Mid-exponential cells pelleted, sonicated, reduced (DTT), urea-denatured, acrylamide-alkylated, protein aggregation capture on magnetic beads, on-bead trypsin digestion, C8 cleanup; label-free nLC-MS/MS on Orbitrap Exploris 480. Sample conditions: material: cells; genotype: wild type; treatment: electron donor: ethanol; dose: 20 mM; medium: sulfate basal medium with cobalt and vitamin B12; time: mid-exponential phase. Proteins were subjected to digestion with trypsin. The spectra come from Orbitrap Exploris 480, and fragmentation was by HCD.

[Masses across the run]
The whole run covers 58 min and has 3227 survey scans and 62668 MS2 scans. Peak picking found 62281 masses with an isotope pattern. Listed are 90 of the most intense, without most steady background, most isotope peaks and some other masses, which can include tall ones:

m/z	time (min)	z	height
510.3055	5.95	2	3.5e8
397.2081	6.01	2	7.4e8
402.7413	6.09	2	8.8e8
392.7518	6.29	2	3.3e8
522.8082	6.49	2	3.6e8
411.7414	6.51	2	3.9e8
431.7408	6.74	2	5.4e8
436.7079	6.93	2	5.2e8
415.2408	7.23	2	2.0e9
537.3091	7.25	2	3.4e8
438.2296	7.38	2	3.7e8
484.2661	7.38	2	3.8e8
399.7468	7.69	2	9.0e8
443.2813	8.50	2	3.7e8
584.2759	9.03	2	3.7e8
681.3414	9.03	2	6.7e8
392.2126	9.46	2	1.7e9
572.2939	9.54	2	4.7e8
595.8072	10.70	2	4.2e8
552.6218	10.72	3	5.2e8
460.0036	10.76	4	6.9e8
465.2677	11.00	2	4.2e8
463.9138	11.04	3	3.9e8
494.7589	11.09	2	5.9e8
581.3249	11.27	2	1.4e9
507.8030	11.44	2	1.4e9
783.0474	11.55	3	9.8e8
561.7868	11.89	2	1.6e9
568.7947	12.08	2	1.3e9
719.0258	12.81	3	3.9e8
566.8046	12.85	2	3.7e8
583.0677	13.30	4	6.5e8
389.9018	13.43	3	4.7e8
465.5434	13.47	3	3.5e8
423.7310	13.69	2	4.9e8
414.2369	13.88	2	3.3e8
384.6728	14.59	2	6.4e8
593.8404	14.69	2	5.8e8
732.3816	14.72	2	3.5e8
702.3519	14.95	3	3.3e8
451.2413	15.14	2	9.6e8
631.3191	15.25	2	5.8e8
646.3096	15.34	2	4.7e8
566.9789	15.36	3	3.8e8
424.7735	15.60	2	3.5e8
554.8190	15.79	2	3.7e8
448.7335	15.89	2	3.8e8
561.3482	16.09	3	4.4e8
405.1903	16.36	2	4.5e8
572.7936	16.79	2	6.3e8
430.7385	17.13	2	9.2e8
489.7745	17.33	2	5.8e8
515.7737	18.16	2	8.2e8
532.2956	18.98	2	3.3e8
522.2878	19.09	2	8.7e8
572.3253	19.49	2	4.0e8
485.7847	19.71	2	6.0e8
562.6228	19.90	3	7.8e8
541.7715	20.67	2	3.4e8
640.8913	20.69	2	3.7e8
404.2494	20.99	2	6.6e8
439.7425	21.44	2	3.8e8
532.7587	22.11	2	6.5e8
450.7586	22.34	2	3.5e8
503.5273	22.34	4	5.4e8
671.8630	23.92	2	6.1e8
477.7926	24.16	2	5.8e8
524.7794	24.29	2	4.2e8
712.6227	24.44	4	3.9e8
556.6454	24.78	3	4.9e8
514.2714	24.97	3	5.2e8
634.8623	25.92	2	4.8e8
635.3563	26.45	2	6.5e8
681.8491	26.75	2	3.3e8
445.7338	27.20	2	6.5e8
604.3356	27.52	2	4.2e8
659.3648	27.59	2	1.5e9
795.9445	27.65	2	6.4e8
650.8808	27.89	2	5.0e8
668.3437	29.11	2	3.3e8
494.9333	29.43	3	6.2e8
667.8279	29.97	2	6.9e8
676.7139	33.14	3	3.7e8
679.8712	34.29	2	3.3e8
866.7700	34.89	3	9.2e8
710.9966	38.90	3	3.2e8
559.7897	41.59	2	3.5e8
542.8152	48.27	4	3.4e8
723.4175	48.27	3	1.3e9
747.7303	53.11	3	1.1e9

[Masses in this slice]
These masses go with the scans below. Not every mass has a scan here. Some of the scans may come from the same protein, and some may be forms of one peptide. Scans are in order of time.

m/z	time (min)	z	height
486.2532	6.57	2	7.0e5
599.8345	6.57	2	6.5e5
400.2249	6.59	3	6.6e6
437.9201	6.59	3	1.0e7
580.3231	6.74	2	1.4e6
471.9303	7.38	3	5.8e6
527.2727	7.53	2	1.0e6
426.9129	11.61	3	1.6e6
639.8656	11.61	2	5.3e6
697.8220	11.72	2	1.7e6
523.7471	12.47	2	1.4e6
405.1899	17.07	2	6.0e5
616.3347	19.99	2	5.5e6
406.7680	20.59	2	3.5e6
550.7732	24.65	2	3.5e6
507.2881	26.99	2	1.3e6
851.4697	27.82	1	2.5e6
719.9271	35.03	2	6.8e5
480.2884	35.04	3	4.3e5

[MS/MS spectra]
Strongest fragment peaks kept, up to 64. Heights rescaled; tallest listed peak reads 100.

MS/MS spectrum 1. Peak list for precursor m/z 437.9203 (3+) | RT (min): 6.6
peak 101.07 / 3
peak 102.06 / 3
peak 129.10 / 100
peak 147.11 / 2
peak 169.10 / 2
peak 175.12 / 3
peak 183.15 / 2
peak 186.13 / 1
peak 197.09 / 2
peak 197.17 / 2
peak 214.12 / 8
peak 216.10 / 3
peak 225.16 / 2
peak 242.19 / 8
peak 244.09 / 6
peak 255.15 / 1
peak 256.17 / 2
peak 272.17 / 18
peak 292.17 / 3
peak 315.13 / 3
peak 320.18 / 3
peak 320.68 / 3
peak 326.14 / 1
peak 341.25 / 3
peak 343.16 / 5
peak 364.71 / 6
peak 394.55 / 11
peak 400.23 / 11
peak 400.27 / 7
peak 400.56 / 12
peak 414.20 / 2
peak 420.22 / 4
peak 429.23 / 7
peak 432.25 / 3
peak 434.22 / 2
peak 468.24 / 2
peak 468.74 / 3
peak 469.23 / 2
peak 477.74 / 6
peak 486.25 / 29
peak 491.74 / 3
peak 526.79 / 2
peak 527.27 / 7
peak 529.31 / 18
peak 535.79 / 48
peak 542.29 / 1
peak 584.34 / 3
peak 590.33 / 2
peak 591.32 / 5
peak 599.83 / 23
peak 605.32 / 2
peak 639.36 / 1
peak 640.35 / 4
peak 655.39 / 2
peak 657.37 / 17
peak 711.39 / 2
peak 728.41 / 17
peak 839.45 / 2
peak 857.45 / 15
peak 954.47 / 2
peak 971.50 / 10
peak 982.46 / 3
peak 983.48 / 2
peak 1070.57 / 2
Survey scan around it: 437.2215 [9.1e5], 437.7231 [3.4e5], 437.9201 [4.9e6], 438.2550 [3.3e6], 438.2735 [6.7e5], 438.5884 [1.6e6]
Top candidate: LKVNEAQEKPR (confident)
Interpreted peaks: 175.12 (y1); 272.17 (y2); 529.31 (y4); 657.37 (y5); 728.41 (y6); 364.71 (y6^2); 857.45 (y7); 429.23 (y7^2); 971.50 (y8); 486.25 (y8^2); 1070.57 (y9); 535.79 (y9^2); 599.83 (y10^2); 400.23 (y10^3); 242.19 (b2); 341.25 (b3); 584.34 (b5); 655.39 (b6); 255.15 (y2-NH3); 639.36 (y5-H2O); 640.35 (y5-NH3); 320.18 (y5-H2O^2); 320.68 (y5-NH3^2); 711.39 (y6-NH3); 839.45 (y7-H2O); 420.22 (y7-H2O^2); 954.47 (y8-NH3); 477.74 (y8-NH3^2); 526.79 (y9-H2O^2); 527.27 (y9-NH3^2); 591.32 (y10-NH3^2); 225.16 (b2-NH3); 432.25 (precursor-NH3^3); 186.13 (int VN-CO); 214.12 (int VN); 216.10 (int NE-CO); 244.09 (int NE); 315.13 (int NEA); 343.16 (int VNE); 414.20 (int VNEA); 101.07 (immonium Q); 102.06 (immonium E); 400.56 (y10^3 M+1)

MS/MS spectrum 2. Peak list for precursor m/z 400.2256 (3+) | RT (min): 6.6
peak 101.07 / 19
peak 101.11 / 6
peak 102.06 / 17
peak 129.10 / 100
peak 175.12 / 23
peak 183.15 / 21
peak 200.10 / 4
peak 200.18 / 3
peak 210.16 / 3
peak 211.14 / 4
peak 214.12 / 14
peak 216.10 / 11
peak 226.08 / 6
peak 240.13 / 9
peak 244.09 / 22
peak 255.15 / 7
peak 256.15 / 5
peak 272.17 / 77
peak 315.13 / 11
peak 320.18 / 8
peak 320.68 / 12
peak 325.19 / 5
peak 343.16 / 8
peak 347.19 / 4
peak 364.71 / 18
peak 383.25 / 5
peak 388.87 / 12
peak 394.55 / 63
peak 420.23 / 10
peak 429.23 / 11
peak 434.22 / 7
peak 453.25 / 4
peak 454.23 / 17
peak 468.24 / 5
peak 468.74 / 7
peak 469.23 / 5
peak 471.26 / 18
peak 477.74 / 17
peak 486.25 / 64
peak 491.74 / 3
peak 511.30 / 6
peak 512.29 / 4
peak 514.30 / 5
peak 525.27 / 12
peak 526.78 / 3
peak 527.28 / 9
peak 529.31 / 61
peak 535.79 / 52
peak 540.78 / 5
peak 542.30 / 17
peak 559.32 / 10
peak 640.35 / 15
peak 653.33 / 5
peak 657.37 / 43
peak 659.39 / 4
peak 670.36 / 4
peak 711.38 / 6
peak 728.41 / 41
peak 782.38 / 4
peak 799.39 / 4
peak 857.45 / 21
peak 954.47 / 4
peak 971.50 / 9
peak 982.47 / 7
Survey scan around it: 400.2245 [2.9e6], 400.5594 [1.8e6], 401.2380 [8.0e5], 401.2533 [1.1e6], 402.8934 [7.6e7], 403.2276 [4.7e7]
Against scan 1, the neutral mass is about 113.08 Da lighter. The two peak together, so the shorter may have broken off the longer in the ion source. Shared peaks include scan 1's y5, y6, y6^2, y7, y7^2, y8, y8^2 and y9^2. Shifted by that mass: scan 1's b5 to 471.26 (b4 here), b6 to 542.30 (b5 here).
Top candidate: KVNEAQEKPR (confident)
Interpreted peaks: 175.12 (y1); 272.17 (y2); 529.31 (y4); 657.37 (y5); 728.41 (y6); 364.71 (y6^2); 857.45 (y7); 429.23 (y7^2); 971.50 (y8); 486.25 (y8^2); 535.79 (y9^2); 471.26 (b4); 542.30 (b5); 670.36 (b6); 799.39 (b7); 255.15 (y2-NH3); 511.30 (y4-H2O); 256.15 (y4-H2O^2); 640.35 (y5-NH3); 320.18 (y5-H2O^2); 320.68 (y5-NH3^2); 711.38 (y6-NH3); 420.23 (y7-H2O^2); 954.47 (y8-NH3); 477.74 (y8-NH3^2); 526.78 (y9-H2O^2); 527.28 (y9-NH3^2); 210.16 (b2-H2O); 211.14 (b2-NH3); 325.19 (b3-NH3); 453.25 (b4-H2O); 454.23 (b4-NH3); 525.27 (b5-NH3); 653.33 (b6-NH3); 782.38 (b7-NH3); 101.11 (a1); 200.18 (a2); 514.30 (a5); 394.55 (precursor-NH3^3); 200.10 (int AQ); 214.12 (int VN); 216.10 (int NE-CO); 226.08 (int NE-H2O); 244.09 (int NE); 315.13 (int NEA); 343.16 (int VNE); 101.07 (immonium Q); 102.06 (immonium E)

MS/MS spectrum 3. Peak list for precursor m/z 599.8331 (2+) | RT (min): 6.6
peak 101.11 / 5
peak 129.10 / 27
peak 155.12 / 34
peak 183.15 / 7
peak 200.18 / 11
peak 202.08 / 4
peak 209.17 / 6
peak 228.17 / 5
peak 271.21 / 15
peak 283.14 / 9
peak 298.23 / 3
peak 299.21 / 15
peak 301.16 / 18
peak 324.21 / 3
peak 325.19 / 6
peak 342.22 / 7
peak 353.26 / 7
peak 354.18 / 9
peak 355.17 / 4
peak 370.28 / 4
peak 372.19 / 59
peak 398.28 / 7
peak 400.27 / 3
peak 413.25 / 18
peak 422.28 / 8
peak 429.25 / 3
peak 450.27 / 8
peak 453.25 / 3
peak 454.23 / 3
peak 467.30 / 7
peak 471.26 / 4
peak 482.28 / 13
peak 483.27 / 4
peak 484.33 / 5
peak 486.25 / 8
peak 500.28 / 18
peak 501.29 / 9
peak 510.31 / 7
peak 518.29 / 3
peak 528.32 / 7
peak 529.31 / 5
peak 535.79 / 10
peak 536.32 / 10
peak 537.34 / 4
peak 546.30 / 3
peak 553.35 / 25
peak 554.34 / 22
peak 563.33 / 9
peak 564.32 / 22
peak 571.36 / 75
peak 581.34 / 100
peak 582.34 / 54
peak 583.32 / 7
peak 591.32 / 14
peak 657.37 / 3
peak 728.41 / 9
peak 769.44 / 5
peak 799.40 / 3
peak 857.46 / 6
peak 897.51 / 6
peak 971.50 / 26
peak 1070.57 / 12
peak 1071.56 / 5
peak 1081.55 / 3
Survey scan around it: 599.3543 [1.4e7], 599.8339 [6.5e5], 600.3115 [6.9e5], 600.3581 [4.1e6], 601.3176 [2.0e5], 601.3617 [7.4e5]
The same neutral mass as scan 2, in a different charge state and at about the same time. Shared peaks include scan 2's b7, y4, y5, y6, y7, y8, y8^2 and y9^2.
Top candidate: KVNEAQEKPR (confident)
Interpreted peaks: 400.27 (y3); 529.31 (y4); 657.37 (y5); 728.41 (y6); 857.46 (y7); 971.50 (y8); 486.25 (y8^2); 1070.57 (y9); 535.79 (y9^2); 228.17 (b2); 342.22 (b3); 471.26 (b4); 799.40 (b7); 324.21 (b3-H2O); 325.19 (b3-NH3); 453.25 (b4-H2O); 454.23 (b4-NH3); 101.11 (a1); 200.18 (a2); 591.32 (precursor-NH3^2)

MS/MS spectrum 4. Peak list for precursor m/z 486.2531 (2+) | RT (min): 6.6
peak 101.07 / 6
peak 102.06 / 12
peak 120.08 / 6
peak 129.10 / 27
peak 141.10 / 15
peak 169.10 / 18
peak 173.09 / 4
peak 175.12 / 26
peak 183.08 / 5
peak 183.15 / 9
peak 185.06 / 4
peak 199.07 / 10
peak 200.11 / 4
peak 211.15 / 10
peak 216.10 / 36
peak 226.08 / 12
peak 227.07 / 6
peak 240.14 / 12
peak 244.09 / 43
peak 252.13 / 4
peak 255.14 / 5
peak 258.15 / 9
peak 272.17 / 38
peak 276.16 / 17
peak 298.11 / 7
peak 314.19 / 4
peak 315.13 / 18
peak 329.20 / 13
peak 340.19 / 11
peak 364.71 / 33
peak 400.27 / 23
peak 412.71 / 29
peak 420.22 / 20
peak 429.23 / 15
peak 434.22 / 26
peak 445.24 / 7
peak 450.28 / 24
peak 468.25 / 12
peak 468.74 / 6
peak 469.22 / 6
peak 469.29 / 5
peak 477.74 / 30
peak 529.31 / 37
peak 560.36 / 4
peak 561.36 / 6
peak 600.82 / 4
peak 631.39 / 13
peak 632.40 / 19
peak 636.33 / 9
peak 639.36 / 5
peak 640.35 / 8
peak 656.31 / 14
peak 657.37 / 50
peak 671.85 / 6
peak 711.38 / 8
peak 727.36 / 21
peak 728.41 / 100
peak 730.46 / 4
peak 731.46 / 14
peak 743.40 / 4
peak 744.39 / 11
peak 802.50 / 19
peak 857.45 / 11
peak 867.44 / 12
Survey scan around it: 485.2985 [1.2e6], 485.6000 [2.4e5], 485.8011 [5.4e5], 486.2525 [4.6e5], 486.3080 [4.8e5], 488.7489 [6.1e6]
Relative to scan 3, this peptide measures about 227.16 Da lighter. The two peak together, so the shorter may have broken off the longer in the ion source. Shared peaks include that scan's y3, y4, y5, y6 and y7. Moved by the same mass: scan 3's b4 to 244.09 (b2 here).
Top candidate: NEAQEKPR (confident)
Interpreted peaks: 175.12 (y1); 272.17 (y2); 400.27 (y3); 529.31 (y4); 657.37 (y5); 728.41 (y6); 364.71 (y6^2); 857.45 (y7); 429.23 (y7^2); 244.09 (b2); 315.13 (b3); 255.14 (y2-NH3); 639.36 (y5-H2O); 640.35 (y5-NH3); 711.38 (y6-NH3); 420.22 (y7-H2O^2); 226.08 (b2-H2O); 227.07 (b2-NH3); 298.11 (b3-NH3); 216.10 (a2); 477.74 (precursor-NH3^2); 200.11 (int AQ); 240.14 (int EK-H2O); 258.15 (int EK); 101.07 (immonium Q); 102.06 (immonium E)

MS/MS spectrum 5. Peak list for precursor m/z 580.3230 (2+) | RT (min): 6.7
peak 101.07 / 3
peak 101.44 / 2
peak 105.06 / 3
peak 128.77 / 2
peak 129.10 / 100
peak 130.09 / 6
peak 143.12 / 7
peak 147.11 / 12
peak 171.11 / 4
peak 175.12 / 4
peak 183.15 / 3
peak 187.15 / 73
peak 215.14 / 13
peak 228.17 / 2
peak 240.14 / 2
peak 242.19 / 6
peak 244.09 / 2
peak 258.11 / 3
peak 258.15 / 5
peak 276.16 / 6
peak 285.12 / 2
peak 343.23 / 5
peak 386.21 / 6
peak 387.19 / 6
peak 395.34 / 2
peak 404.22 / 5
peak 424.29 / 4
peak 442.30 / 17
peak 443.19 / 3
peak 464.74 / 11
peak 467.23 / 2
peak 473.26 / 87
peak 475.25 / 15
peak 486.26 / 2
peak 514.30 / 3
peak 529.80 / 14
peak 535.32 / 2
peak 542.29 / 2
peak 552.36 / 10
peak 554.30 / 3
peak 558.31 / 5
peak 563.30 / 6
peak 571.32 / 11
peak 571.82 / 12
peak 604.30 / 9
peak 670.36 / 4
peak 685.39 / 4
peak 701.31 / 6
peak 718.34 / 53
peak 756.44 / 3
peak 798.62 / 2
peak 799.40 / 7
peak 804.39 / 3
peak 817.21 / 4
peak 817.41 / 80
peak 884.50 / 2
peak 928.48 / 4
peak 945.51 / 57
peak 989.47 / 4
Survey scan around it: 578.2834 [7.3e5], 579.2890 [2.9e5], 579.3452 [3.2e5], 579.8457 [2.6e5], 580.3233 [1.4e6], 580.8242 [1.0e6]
Top candidate: TLKVNEAQEK (confident)
Interpreted peaks: 147.11 (y1); 276.16 (y2); 404.22 (y3); 475.25 (y4); 604.30 (y5); 718.34 (y6); 817.41 (y7); 945.51 (y8); 473.26 (y8^2); 529.80 (y9^2); 215.14 (b2); 343.23 (b3); 442.30 (b4); 685.39 (b6); 756.44 (b7); 129.10 (y1-H2O); 130.09 (y1-NH3); 258.15 (y2-H2O); 386.21 (y3-H2O); 387.19 (y3-NH3); 701.31 (y6-NH3); 799.40 (y7-H2O); 928.48 (y8-NH3); 464.74 (y8-NH3^2); 424.29 (b4-H2O); 187.15 (a2); 571.32 (precursor-H2O^2); 242.19 (int LK); 244.09 (int NE); 443.19 (int NEAQ); 101.07 (immonium Q); 571.82 (precursor-H2O^2 M+1)

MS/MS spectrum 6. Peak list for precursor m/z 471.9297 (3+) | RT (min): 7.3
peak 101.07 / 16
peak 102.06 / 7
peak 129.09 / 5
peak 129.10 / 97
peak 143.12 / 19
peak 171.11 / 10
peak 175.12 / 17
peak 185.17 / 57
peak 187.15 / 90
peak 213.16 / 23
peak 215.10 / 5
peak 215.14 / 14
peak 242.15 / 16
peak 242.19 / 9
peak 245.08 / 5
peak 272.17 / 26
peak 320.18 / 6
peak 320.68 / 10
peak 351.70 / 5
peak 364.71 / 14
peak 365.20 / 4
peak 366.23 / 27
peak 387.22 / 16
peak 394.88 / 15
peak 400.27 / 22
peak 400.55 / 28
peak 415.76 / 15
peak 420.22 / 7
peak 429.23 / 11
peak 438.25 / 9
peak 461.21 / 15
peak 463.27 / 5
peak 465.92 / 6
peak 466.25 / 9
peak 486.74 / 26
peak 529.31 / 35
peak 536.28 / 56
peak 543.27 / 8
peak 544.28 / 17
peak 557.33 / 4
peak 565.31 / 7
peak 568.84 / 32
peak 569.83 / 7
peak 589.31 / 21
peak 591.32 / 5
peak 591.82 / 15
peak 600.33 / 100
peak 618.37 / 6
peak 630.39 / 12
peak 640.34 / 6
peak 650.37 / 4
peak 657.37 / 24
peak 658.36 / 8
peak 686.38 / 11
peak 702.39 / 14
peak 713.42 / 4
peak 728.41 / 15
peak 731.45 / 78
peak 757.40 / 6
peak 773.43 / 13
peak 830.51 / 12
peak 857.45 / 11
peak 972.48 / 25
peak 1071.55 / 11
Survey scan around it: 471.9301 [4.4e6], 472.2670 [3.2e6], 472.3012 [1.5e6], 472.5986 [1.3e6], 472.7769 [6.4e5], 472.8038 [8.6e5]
Relative to scan 1, the neutral mass is about 102.03 Da heavier. The peaks in common include scan 1's y1, y2, y4, y5, y6, y6^2, y7 and y7^2. Moved by the same mass: that scan's b5 to 686.38 (b6 here).
Top candidate: TLKVN[Deamidated]EAQEKPR (confident)
Interpreted peaks: 175.12 (y1); 272.17 (y2); 400.27 (y3); 529.31 (y4); 657.37 (y5); 728.41 (y6); 364.71 (y6^2); 857.45 (y7); 429.23 (y7^2); 972.48 (y8); 486.74 (y8^2); 1071.55 (y9); 536.28 (y9^2); 600.33 (y10^2); 400.55 (y10^3); 438.25 (y11^3); 215.14 (b2); 557.33 (b5); 686.38 (b6); 640.34 (y5-NH3); 320.18 (y5-H2O^2); 320.68 (y5-NH3^2); 420.22 (y7-H2O^2); 591.32 (y10-H2O^2); 591.82 (y10-NH3^2); 187.15 (a2); 466.25 (precursor-NH3^3); 215.10 (int VN[Deamidated]); 242.19 (int LK); 245.08 (int N[Deamidated]E); 101.07 (immonium Q); 102.06 (immonium E)

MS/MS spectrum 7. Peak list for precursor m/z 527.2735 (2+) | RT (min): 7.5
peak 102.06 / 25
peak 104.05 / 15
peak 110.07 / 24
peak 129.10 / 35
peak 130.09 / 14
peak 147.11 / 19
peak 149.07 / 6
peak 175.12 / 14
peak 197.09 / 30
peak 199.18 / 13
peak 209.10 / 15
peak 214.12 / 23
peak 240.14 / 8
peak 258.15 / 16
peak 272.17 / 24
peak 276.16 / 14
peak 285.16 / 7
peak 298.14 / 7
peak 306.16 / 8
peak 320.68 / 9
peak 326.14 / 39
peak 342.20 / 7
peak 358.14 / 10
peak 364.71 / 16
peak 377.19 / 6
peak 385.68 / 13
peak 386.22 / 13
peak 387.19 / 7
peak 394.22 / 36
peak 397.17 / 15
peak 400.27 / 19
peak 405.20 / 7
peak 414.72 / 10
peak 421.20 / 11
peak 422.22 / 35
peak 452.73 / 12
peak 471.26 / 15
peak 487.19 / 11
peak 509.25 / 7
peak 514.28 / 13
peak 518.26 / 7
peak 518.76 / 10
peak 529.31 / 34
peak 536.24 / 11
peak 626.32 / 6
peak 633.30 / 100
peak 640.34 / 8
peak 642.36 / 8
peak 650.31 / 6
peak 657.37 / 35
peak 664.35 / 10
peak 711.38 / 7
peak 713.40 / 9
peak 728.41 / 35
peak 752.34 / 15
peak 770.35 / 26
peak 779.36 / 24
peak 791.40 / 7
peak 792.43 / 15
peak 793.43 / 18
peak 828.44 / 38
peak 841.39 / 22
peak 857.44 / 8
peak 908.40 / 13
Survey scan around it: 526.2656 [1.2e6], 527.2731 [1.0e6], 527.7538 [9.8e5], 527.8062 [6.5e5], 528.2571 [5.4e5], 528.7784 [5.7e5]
Relative to scan 4, the neutral mass is about 82.04 Da heavier. The peaks in common include scan 4's y1, y2, y3, y4, y5, y6 and y6^2. Moved by the same mass: scan 4's b2 to 326.14 (b3 here), b3 to 397.17 (b4 here).
Top candidate: VN[Ammonia-loss]EAQEKPR (leaning)
Interpreted peaks: 175.12 (y1); 272.17 (y2); 400.27 (y3); 529.31 (y4); 657.37 (y5); 728.41 (y6); 364.71 (y6^2); 197.09 (b2); 326.14 (b3); 397.17 (b4); 640.34 (y5-NH3); 320.68 (y5-NH3^2); 711.38 (y6-NH3); 298.14 (a3); 518.76 (precursor-NH3^2); 102.06 (immonium E)

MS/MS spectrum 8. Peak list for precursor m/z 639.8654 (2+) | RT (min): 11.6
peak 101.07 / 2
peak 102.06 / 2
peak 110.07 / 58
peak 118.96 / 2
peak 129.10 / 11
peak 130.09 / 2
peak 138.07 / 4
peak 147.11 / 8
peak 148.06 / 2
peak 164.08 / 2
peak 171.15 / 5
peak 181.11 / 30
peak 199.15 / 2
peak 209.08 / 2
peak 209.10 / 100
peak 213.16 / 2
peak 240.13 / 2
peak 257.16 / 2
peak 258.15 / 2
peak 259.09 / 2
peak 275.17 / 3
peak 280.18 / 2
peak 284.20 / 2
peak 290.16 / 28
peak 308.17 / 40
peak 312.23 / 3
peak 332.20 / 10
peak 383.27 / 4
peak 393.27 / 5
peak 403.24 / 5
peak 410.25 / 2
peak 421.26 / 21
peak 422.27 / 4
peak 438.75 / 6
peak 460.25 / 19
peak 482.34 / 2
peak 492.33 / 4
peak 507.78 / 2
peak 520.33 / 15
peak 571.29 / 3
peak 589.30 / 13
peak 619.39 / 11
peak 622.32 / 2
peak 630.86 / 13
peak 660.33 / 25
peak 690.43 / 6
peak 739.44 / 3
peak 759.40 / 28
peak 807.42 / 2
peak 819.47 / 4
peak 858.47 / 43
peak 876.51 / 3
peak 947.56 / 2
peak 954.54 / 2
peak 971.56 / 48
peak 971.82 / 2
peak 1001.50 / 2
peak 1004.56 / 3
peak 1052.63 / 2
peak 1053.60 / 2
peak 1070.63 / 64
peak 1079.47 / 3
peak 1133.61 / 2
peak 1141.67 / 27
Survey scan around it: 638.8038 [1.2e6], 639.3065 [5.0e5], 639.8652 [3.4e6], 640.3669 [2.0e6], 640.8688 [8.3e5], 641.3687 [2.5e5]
Top candidate: HAVIVVAEGAGQK (confident)
Interpreted peaks: 147.11 (y1); 275.17 (y2); 332.20 (y3); 460.25 (y5); 589.30 (y6); 660.33 (y7); 759.40 (y8); 858.47 (y9); 971.56 (y10); 1070.63 (y11); 1141.67 (y12); 209.10 (b2); 308.17 (b3); 421.26 (b4); 520.33 (b5); 619.39 (b6); 690.43 (b7); 819.47 (b8); 410.25 (b8^2); 876.51 (b9); 438.75 (b9^2); 1004.56 (b11); 129.10 (y1-H2O); 130.09 (y1-NH3); 257.16 (y2-H2O); 258.15 (y2-NH3); 571.29 (y6-H2O); 954.54 (y10-NH3); 1053.60 (y11-NH3); 290.16 (b3-H2O); 181.11 (a2); 280.18 (a3); 393.27 (a4); 492.33 (a5); 630.86 (precursor-H2O^2); 171.15 (int VV-CO); 199.15 (int VV); 213.16 (int VI); 284.20 (int AVI); 312.23 (int VIV); 383.27 (int AVIV); 101.07 (immonium Q); 102.06 (immonium E); 110.07 (immonium H)

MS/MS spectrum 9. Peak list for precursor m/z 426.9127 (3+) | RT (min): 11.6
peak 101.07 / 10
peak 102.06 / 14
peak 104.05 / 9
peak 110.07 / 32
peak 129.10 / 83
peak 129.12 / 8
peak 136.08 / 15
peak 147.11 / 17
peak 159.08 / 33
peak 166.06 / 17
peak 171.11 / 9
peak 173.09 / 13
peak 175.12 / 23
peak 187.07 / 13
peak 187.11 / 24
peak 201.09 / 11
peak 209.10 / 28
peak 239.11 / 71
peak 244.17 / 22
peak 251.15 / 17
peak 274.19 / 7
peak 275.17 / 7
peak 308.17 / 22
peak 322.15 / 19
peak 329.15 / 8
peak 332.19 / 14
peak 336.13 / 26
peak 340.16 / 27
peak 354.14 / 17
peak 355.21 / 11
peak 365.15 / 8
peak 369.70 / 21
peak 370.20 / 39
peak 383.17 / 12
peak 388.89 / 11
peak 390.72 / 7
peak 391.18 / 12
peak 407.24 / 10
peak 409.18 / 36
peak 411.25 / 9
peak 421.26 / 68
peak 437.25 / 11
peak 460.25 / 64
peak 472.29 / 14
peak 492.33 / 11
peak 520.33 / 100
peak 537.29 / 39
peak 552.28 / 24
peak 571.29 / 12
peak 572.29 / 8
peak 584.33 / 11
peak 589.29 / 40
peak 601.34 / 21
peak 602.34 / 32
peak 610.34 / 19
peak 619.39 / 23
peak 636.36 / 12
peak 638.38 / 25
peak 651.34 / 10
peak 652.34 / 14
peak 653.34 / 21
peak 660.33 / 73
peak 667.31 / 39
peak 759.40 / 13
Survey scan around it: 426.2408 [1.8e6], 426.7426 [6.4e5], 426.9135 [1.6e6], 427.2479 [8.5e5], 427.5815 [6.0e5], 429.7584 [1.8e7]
Same neutral mass as scan 8, at another charge and at about the same time. Recurring here: scan 8's b6, y1, y2, y3, y5, y6, y7 and y8.
Top candidate: HAVIVVAEGAGQK (confident)
Interpreted peaks: 147.11 (y1); 275.17 (y2); 332.19 (y3); 460.25 (y5); 589.29 (y6); 660.33 (y7); 759.40 (y8); 209.10 (b2); 308.17 (b3); 421.26 (b4); 520.33 (b5); 619.39 (b6); 129.10 (y1-H2O); 571.29 (y6-H2O); 492.33 (a5); 329.15 (int AEGA); 101.07 (immonium Q); 102.06 (immonium E); 110.07 (immonium H)

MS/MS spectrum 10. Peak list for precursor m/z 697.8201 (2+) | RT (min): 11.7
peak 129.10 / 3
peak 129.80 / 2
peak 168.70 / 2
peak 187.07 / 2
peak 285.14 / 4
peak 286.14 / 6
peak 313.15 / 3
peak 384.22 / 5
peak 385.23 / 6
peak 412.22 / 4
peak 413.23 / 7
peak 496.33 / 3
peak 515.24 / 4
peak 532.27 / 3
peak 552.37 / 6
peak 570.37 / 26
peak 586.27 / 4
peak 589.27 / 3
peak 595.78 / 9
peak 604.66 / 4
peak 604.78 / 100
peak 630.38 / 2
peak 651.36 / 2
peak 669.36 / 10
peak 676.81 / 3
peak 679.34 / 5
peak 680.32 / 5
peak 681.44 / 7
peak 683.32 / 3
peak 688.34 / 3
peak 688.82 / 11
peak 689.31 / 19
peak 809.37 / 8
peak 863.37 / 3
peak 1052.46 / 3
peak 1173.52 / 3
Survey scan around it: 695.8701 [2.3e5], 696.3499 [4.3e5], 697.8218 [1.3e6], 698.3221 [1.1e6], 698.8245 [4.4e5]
Top candidate: SGGGGGGRGGYGGGRW (tentative)
Interpreted peaks: 532.27 (y5); 809.37 (y8); 586.27 (b8); 863.37 (b11); 595.78 (b15^2); 515.24 (y5-NH3); 1173.52 (b15-NH3); 688.82 (precursor-H2O^2); 689.31 (precursor-NH3^2)

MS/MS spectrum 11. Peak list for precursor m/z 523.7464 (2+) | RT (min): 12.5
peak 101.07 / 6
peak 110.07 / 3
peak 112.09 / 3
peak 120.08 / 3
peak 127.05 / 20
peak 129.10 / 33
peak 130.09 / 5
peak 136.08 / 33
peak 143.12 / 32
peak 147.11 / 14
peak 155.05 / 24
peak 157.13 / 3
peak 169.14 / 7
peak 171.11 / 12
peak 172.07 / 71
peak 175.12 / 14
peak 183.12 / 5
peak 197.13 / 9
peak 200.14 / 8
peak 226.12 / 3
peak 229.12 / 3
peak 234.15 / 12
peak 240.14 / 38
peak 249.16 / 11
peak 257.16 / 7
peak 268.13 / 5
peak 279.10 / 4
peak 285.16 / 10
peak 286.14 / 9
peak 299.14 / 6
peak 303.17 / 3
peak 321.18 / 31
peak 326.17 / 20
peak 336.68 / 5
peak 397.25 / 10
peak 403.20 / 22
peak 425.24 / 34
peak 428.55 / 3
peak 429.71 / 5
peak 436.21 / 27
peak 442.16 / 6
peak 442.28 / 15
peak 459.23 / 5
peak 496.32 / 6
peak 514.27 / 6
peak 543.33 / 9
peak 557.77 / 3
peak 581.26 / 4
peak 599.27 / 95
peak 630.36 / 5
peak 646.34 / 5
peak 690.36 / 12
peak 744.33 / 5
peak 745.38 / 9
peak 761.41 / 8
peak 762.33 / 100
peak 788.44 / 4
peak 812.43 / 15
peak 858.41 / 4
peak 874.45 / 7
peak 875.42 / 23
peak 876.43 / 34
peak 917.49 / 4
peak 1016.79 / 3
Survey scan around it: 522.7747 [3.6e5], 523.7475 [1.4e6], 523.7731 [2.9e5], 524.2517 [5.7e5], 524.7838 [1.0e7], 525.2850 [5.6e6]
Top candidate: GNIYYDSSK (confident)
Interpreted peaks: 147.11 (y1); 234.15 (y2); 321.18 (y3); 436.21 (y4); 599.27 (y5); 762.33 (y6); 875.42 (y7); 172.07 (b2); 285.16 (b3); 129.10 (y1-H2O); 130.09 (y1-NH3); 303.17 (y3-H2O); 581.26 (y5-H2O); 744.33 (y6-H2O); 155.05 (b2-NH3); 268.13 (b3-NH3); 257.16 (a3); 279.10 (int YD); 442.16 (int YYD); 136.08 (immonium Y)
Likely co-fragmented peptide: AVDAM[Oxidation]TPIGR (2+), giving 171.11 (b2); 175.12 (y1); 286.14 (b3); 442.28 (y4); 543.33 (y5); 690.36 (y6); 761.41 (y7); 876.43 (y8)

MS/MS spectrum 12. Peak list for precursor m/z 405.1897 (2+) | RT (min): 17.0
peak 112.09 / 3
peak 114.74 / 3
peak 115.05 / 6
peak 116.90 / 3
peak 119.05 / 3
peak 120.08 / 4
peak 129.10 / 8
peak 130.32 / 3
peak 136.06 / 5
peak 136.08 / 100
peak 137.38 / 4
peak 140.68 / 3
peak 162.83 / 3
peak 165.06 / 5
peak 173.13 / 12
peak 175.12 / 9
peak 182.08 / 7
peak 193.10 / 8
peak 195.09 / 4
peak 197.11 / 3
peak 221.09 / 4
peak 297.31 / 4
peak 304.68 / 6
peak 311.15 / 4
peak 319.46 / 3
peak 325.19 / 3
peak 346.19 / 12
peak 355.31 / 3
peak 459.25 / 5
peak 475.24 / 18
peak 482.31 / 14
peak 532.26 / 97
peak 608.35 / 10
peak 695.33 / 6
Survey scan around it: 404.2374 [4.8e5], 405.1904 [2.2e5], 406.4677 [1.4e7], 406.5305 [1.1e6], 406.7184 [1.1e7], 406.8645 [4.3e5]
Top candidate: GGYGGGRW (fairly confident)
Interpreted peaks: 475.24 (y4); 532.26 (y5); 695.33 (y6); 115.05 (b2); 193.10 (int GY-CO); 221.09 (int GY); 112.09 (immonium R-NH3); 136.08 (immonium Y)

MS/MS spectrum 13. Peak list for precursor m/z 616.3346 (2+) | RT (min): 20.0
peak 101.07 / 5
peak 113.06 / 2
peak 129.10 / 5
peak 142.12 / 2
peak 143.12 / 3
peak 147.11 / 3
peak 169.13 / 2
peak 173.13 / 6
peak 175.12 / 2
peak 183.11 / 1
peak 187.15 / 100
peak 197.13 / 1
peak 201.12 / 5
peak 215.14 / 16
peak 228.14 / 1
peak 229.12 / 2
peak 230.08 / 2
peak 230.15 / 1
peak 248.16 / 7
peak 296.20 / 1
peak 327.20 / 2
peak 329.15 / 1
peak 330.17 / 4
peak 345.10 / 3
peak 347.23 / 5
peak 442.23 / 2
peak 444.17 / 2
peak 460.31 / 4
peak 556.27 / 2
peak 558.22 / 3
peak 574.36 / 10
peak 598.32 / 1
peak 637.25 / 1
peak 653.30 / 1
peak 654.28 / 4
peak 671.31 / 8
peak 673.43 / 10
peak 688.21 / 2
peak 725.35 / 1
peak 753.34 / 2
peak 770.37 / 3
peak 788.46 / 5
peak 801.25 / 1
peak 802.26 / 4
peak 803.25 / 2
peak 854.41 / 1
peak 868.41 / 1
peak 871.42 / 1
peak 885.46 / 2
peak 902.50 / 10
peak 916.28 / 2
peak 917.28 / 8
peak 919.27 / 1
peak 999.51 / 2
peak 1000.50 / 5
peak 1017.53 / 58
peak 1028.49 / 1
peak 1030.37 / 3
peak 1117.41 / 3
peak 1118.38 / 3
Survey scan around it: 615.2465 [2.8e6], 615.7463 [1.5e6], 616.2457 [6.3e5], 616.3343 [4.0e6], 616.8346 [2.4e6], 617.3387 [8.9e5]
Top candidate: TIDNDVNLVTK (confident)
Interpreted peaks: 147.11 (y1); 248.16 (y2); 347.23 (y3); 460.31 (y4); 574.36 (y5); 673.43 (y6); 788.46 (y7); 902.50 (y8); 1017.53 (y9); 215.14 (b2); 330.17 (b3); 129.10 (y1-H2O); 230.15 (y2-H2O); 999.51 (y9-H2O); 1000.50 (y9-NH3); 197.13 (b2-H2O); 868.41 (b8-NH3); 187.15 (a2); 173.13 (int VT-CO); 183.11 (int VT-H2O); 201.12 (int VT); 228.14 (int NL); 229.12 (int ID); 230.08 (int DN); 327.20 (int VNL); 329.15 (int NDV); 345.10 (int DND); 442.23 (int DVNL); 444.17 (int DNDV)

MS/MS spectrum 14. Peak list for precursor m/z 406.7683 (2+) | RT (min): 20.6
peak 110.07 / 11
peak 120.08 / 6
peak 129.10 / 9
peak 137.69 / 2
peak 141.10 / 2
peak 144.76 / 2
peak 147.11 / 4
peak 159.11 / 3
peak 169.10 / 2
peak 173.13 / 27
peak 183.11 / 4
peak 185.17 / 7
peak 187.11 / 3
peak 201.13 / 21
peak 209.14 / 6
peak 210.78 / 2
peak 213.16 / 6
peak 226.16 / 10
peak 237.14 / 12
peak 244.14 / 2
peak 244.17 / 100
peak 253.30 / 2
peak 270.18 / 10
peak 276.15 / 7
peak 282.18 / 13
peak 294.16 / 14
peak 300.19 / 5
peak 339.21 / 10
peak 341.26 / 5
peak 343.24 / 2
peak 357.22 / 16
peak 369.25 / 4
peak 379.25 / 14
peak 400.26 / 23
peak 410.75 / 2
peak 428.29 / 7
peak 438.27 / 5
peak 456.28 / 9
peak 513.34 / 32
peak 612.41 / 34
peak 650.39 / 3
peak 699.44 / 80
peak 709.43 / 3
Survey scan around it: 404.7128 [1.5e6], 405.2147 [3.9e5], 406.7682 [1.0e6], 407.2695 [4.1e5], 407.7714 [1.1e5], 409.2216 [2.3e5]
Top candidate: ISVIGVPK (confident)
Interpreted peaks: 147.11 (y1); 244.17 (y2); 343.24 (y3); 400.26 (y4); 513.34 (y5); 612.41 (y6); 699.44 (y7); 201.13 (b2); 300.19 (b3); 129.10 (y1-H2O); 226.16 (y2-H2O); 183.11 (b2-H2O); 282.18 (b3-H2O); 173.13 (a2); 159.11 (int SV-CO); 169.10 (int SV-H2O); 185.17 (int VI-CO); 187.11 (int SV); 213.16 (int VI); 270.18 (int VIG); 357.22 (int SVIG); 369.25 (int VIGV)

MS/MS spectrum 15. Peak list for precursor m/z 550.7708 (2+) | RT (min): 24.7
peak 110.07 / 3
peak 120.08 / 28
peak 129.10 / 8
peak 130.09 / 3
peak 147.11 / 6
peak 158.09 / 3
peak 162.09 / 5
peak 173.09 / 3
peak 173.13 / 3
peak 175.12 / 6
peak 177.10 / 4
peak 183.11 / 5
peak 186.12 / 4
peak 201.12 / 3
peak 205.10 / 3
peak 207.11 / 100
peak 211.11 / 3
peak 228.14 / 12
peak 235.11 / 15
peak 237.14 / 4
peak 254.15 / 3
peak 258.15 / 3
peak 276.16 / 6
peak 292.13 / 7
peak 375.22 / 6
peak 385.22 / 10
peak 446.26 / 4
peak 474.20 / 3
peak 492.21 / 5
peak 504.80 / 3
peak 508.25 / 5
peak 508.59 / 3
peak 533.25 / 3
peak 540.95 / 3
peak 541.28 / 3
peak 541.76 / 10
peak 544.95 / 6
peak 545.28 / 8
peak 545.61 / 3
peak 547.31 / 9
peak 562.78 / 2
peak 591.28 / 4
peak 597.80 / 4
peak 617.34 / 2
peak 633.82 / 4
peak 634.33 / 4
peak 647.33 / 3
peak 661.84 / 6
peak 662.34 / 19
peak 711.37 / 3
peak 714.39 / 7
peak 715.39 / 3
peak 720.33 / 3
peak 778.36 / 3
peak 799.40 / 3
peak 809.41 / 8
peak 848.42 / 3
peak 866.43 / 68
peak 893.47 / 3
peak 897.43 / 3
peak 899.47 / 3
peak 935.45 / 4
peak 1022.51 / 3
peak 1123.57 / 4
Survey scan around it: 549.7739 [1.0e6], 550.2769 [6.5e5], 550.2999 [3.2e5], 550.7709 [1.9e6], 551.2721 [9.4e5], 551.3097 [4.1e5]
Top candidate: SFGFDTAVEK (confident)
Interpreted peaks: 147.11 (y1); 276.16 (y2); 375.22 (y3); 446.26 (y4); 547.31 (y5); 662.34 (y6); 809.41 (y7); 866.43 (y8); 235.11 (b2); 292.13 (b3); 129.10 (y1-H2O); 130.09 (y1-NH3); 258.15 (y2-H2O); 848.42 (y8-H2O); 207.11 (a2); 541.76 (precursor-H2O^2); 173.09 (int TA); 177.10 (int FG-CO); 205.10 (int FG); 120.08 (immonium F)

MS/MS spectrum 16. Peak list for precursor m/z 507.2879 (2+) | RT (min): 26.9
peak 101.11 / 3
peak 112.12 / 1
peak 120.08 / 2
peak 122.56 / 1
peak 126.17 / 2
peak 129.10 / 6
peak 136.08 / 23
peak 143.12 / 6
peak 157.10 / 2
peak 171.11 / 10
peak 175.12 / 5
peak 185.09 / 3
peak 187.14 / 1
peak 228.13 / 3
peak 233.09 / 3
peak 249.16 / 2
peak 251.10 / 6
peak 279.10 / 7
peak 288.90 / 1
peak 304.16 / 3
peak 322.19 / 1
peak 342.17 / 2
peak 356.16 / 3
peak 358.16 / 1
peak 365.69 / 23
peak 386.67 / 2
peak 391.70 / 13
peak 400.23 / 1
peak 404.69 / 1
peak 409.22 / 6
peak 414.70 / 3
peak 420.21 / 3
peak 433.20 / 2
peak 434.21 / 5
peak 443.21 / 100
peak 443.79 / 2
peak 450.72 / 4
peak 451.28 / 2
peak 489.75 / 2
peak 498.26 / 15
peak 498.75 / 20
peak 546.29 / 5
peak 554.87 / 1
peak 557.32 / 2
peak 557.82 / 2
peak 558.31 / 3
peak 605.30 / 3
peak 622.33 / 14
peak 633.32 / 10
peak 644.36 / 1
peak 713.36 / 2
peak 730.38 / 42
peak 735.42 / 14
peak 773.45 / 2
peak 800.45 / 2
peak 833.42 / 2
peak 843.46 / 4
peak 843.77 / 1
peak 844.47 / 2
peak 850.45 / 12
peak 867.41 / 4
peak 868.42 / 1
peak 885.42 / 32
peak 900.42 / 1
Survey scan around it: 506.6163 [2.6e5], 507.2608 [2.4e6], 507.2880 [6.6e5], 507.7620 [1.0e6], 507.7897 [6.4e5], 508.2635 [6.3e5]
Top candidate: GLLPSLEER (confident)
Interpreted peaks: 175.12 (y1); 304.16 (y2); 433.20 (y3); 546.29 (y4); 633.32 (y5); 730.38 (y6); 365.69 (y6^2); 843.46 (y7); 171.11 (b2); 143.12 (a2)

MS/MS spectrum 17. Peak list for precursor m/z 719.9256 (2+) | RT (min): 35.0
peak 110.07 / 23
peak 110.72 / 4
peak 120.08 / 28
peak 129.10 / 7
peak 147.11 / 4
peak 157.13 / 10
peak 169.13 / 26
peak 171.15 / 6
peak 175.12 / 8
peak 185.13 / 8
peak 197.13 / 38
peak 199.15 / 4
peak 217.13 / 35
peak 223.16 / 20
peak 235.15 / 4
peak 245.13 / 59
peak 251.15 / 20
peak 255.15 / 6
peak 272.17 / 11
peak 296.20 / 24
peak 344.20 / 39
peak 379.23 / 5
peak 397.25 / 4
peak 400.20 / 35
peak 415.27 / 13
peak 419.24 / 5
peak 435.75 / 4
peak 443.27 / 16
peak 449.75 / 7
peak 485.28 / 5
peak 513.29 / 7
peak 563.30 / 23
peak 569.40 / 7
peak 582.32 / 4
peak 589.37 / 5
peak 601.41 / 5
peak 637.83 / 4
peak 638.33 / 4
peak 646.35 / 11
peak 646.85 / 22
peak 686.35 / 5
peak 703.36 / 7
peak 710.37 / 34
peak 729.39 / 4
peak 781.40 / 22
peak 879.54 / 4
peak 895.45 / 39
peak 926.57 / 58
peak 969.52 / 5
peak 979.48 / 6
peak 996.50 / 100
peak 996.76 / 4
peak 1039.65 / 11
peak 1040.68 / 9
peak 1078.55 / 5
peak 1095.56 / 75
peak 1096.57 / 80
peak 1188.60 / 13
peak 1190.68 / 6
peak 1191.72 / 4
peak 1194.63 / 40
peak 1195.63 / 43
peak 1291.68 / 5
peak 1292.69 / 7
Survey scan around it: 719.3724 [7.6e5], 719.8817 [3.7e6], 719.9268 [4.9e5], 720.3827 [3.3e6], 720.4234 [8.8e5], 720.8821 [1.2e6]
Top candidate: YVHLPLDLVTLR (fairly confident)
Interpreted peaks: 175.12 (y1); 601.41 (y5); 926.57 (y8); 1039.65 (y9); 400.20 (b3); 513.29 (b4); 245.13 (b2-H2O); 235.15 (a2); 110.07 (immonium H)
Likely co-fragmented peptide: FPVVTNAFGSFPR (2+), giving 272.17 (y2); 344.20 (b3); 419.24 (y3); 443.27 (b4); 563.30 (y5); 710.37 (y6); 729.39 (b7); 781.40 (y7); 895.45 (y8); 996.50 (y9); 1095.56 (y10); 1194.63 (y11); 1291.68 (y12)

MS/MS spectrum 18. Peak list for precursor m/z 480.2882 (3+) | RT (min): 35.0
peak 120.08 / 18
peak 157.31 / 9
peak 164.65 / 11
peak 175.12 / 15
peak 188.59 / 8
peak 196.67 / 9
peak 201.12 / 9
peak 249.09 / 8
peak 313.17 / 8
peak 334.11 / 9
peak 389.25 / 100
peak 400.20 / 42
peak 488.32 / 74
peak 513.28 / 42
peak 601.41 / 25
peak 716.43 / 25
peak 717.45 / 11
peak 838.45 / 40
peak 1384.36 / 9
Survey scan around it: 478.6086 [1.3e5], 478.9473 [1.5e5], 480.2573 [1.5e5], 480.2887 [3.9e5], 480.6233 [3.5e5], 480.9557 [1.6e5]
Same neutral mass as scan 17, in a different charge state and at about the same time. Shared peaks include scan 17's b3, b4, y1 and y5.
Top candidate: YVHLPLDLVTLR (confident)
Interpreted peaks: 175.12 (y1); 389.25 (y3); 488.32 (y4); 601.41 (y5); 716.43 (y6); 400.20 (b3); 513.28 (b4); 838.45 (b7); 201.12 (int VT)

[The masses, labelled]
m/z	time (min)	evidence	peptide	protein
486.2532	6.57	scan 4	NEAQEKPR	RNA-binding protein (A0A4V0YR51)
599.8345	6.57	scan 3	KVNEAQEKPR	RNA-binding protein (A0A4V0YR51)
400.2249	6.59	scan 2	KVNEAQEKPR	RNA-binding protein (A0A4V0YR51)
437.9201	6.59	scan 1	LKVNEAQEKPR	RNA-binding protein (A0A4V0YR51)
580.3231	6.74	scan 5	TLKVNEAQEK	RNA-binding protein (A0A4V0YR51)
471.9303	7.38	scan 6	TLKVN[Deamidated]EAQEKPR	RNA-binding protein (A0A4V0YR51)
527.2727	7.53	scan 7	VN[Ammonia-loss]EAQEKPR (uncertain)	RNA-binding protein (A0A4V0YR51), if the peptide is right
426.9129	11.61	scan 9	HAVIVVAEGAGQK	Diphosphate--fructose-6-phosphate 1-phosphotransferase (A0A4P6HPC6)
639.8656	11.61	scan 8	HAVIVVAEGAGQK	Diphosphate--fructose-6-phosphate 1-phosphotransferase (A0A4P6HPC6)
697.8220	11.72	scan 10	SGGGGGGRGGYGGGRW (uncertain)	RNA-binding protein (A0A4V0YR51), if the peptide is right
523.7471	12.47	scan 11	GNIYYDSSK	Diphosphate--fructose-6-phosphate 1-phosphotransferase (A0A4P6HPC6)
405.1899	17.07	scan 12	GGYGGGRW	RNA-binding protein (A0A4V0YR51)
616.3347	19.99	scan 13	TIDNDVNLVTK	Diphosphate--fructose-6-phosphate 1-phosphotransferase (A0A4P6HPC6)
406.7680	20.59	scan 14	ISVIGVPK	Diphosphate--fructose-6-phosphate 1-phosphotransferase (A0A4P6HPC6)
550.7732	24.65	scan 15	SFGFDTAVEK	Diphosphate--fructose-6-phosphate 1-phosphotransferase (A0A4P6HPC6)
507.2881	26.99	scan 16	GLLPSLEER	Diphosphate--fructose-6-phosphate 1-phosphotransferase (A0A4P6HPC6)
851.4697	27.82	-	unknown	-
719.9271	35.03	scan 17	YVHLPLDLVTLR	Diphosphate--fructose-6-phosphate 1-phosphotransferase (A0A4P6HPC6)
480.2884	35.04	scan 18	YVHLPLDLVTLR	Diphosphate--fructose-6-phosphate 1-phosphotransferase (A0A4P6HPC6)

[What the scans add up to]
- Scans 1, 2, 3, 4, 5, 6 and 12: 6 peptides of RNA-binding protein (C3Y92_15630, A0A4V0YR51, Solidesulfovibrio carbinolicus). These scans cover residues 72-83 and 92-99 of its 99 residues. Scans 7 and 10 may belong here too.
- Scans 8, 9, 11, 13, 14, 15, 16, 17 and 18: 7 peptides of Diphosphate--fructose-6-phosphate 1-phosphotransferase (C3Y92_15425, A0A4P6HPC6, Solidesulfovibrio carbinolicus). These scans cover residues 65-73, 195-223, 283-291, 297-309 and 398-409 of its 445 residues.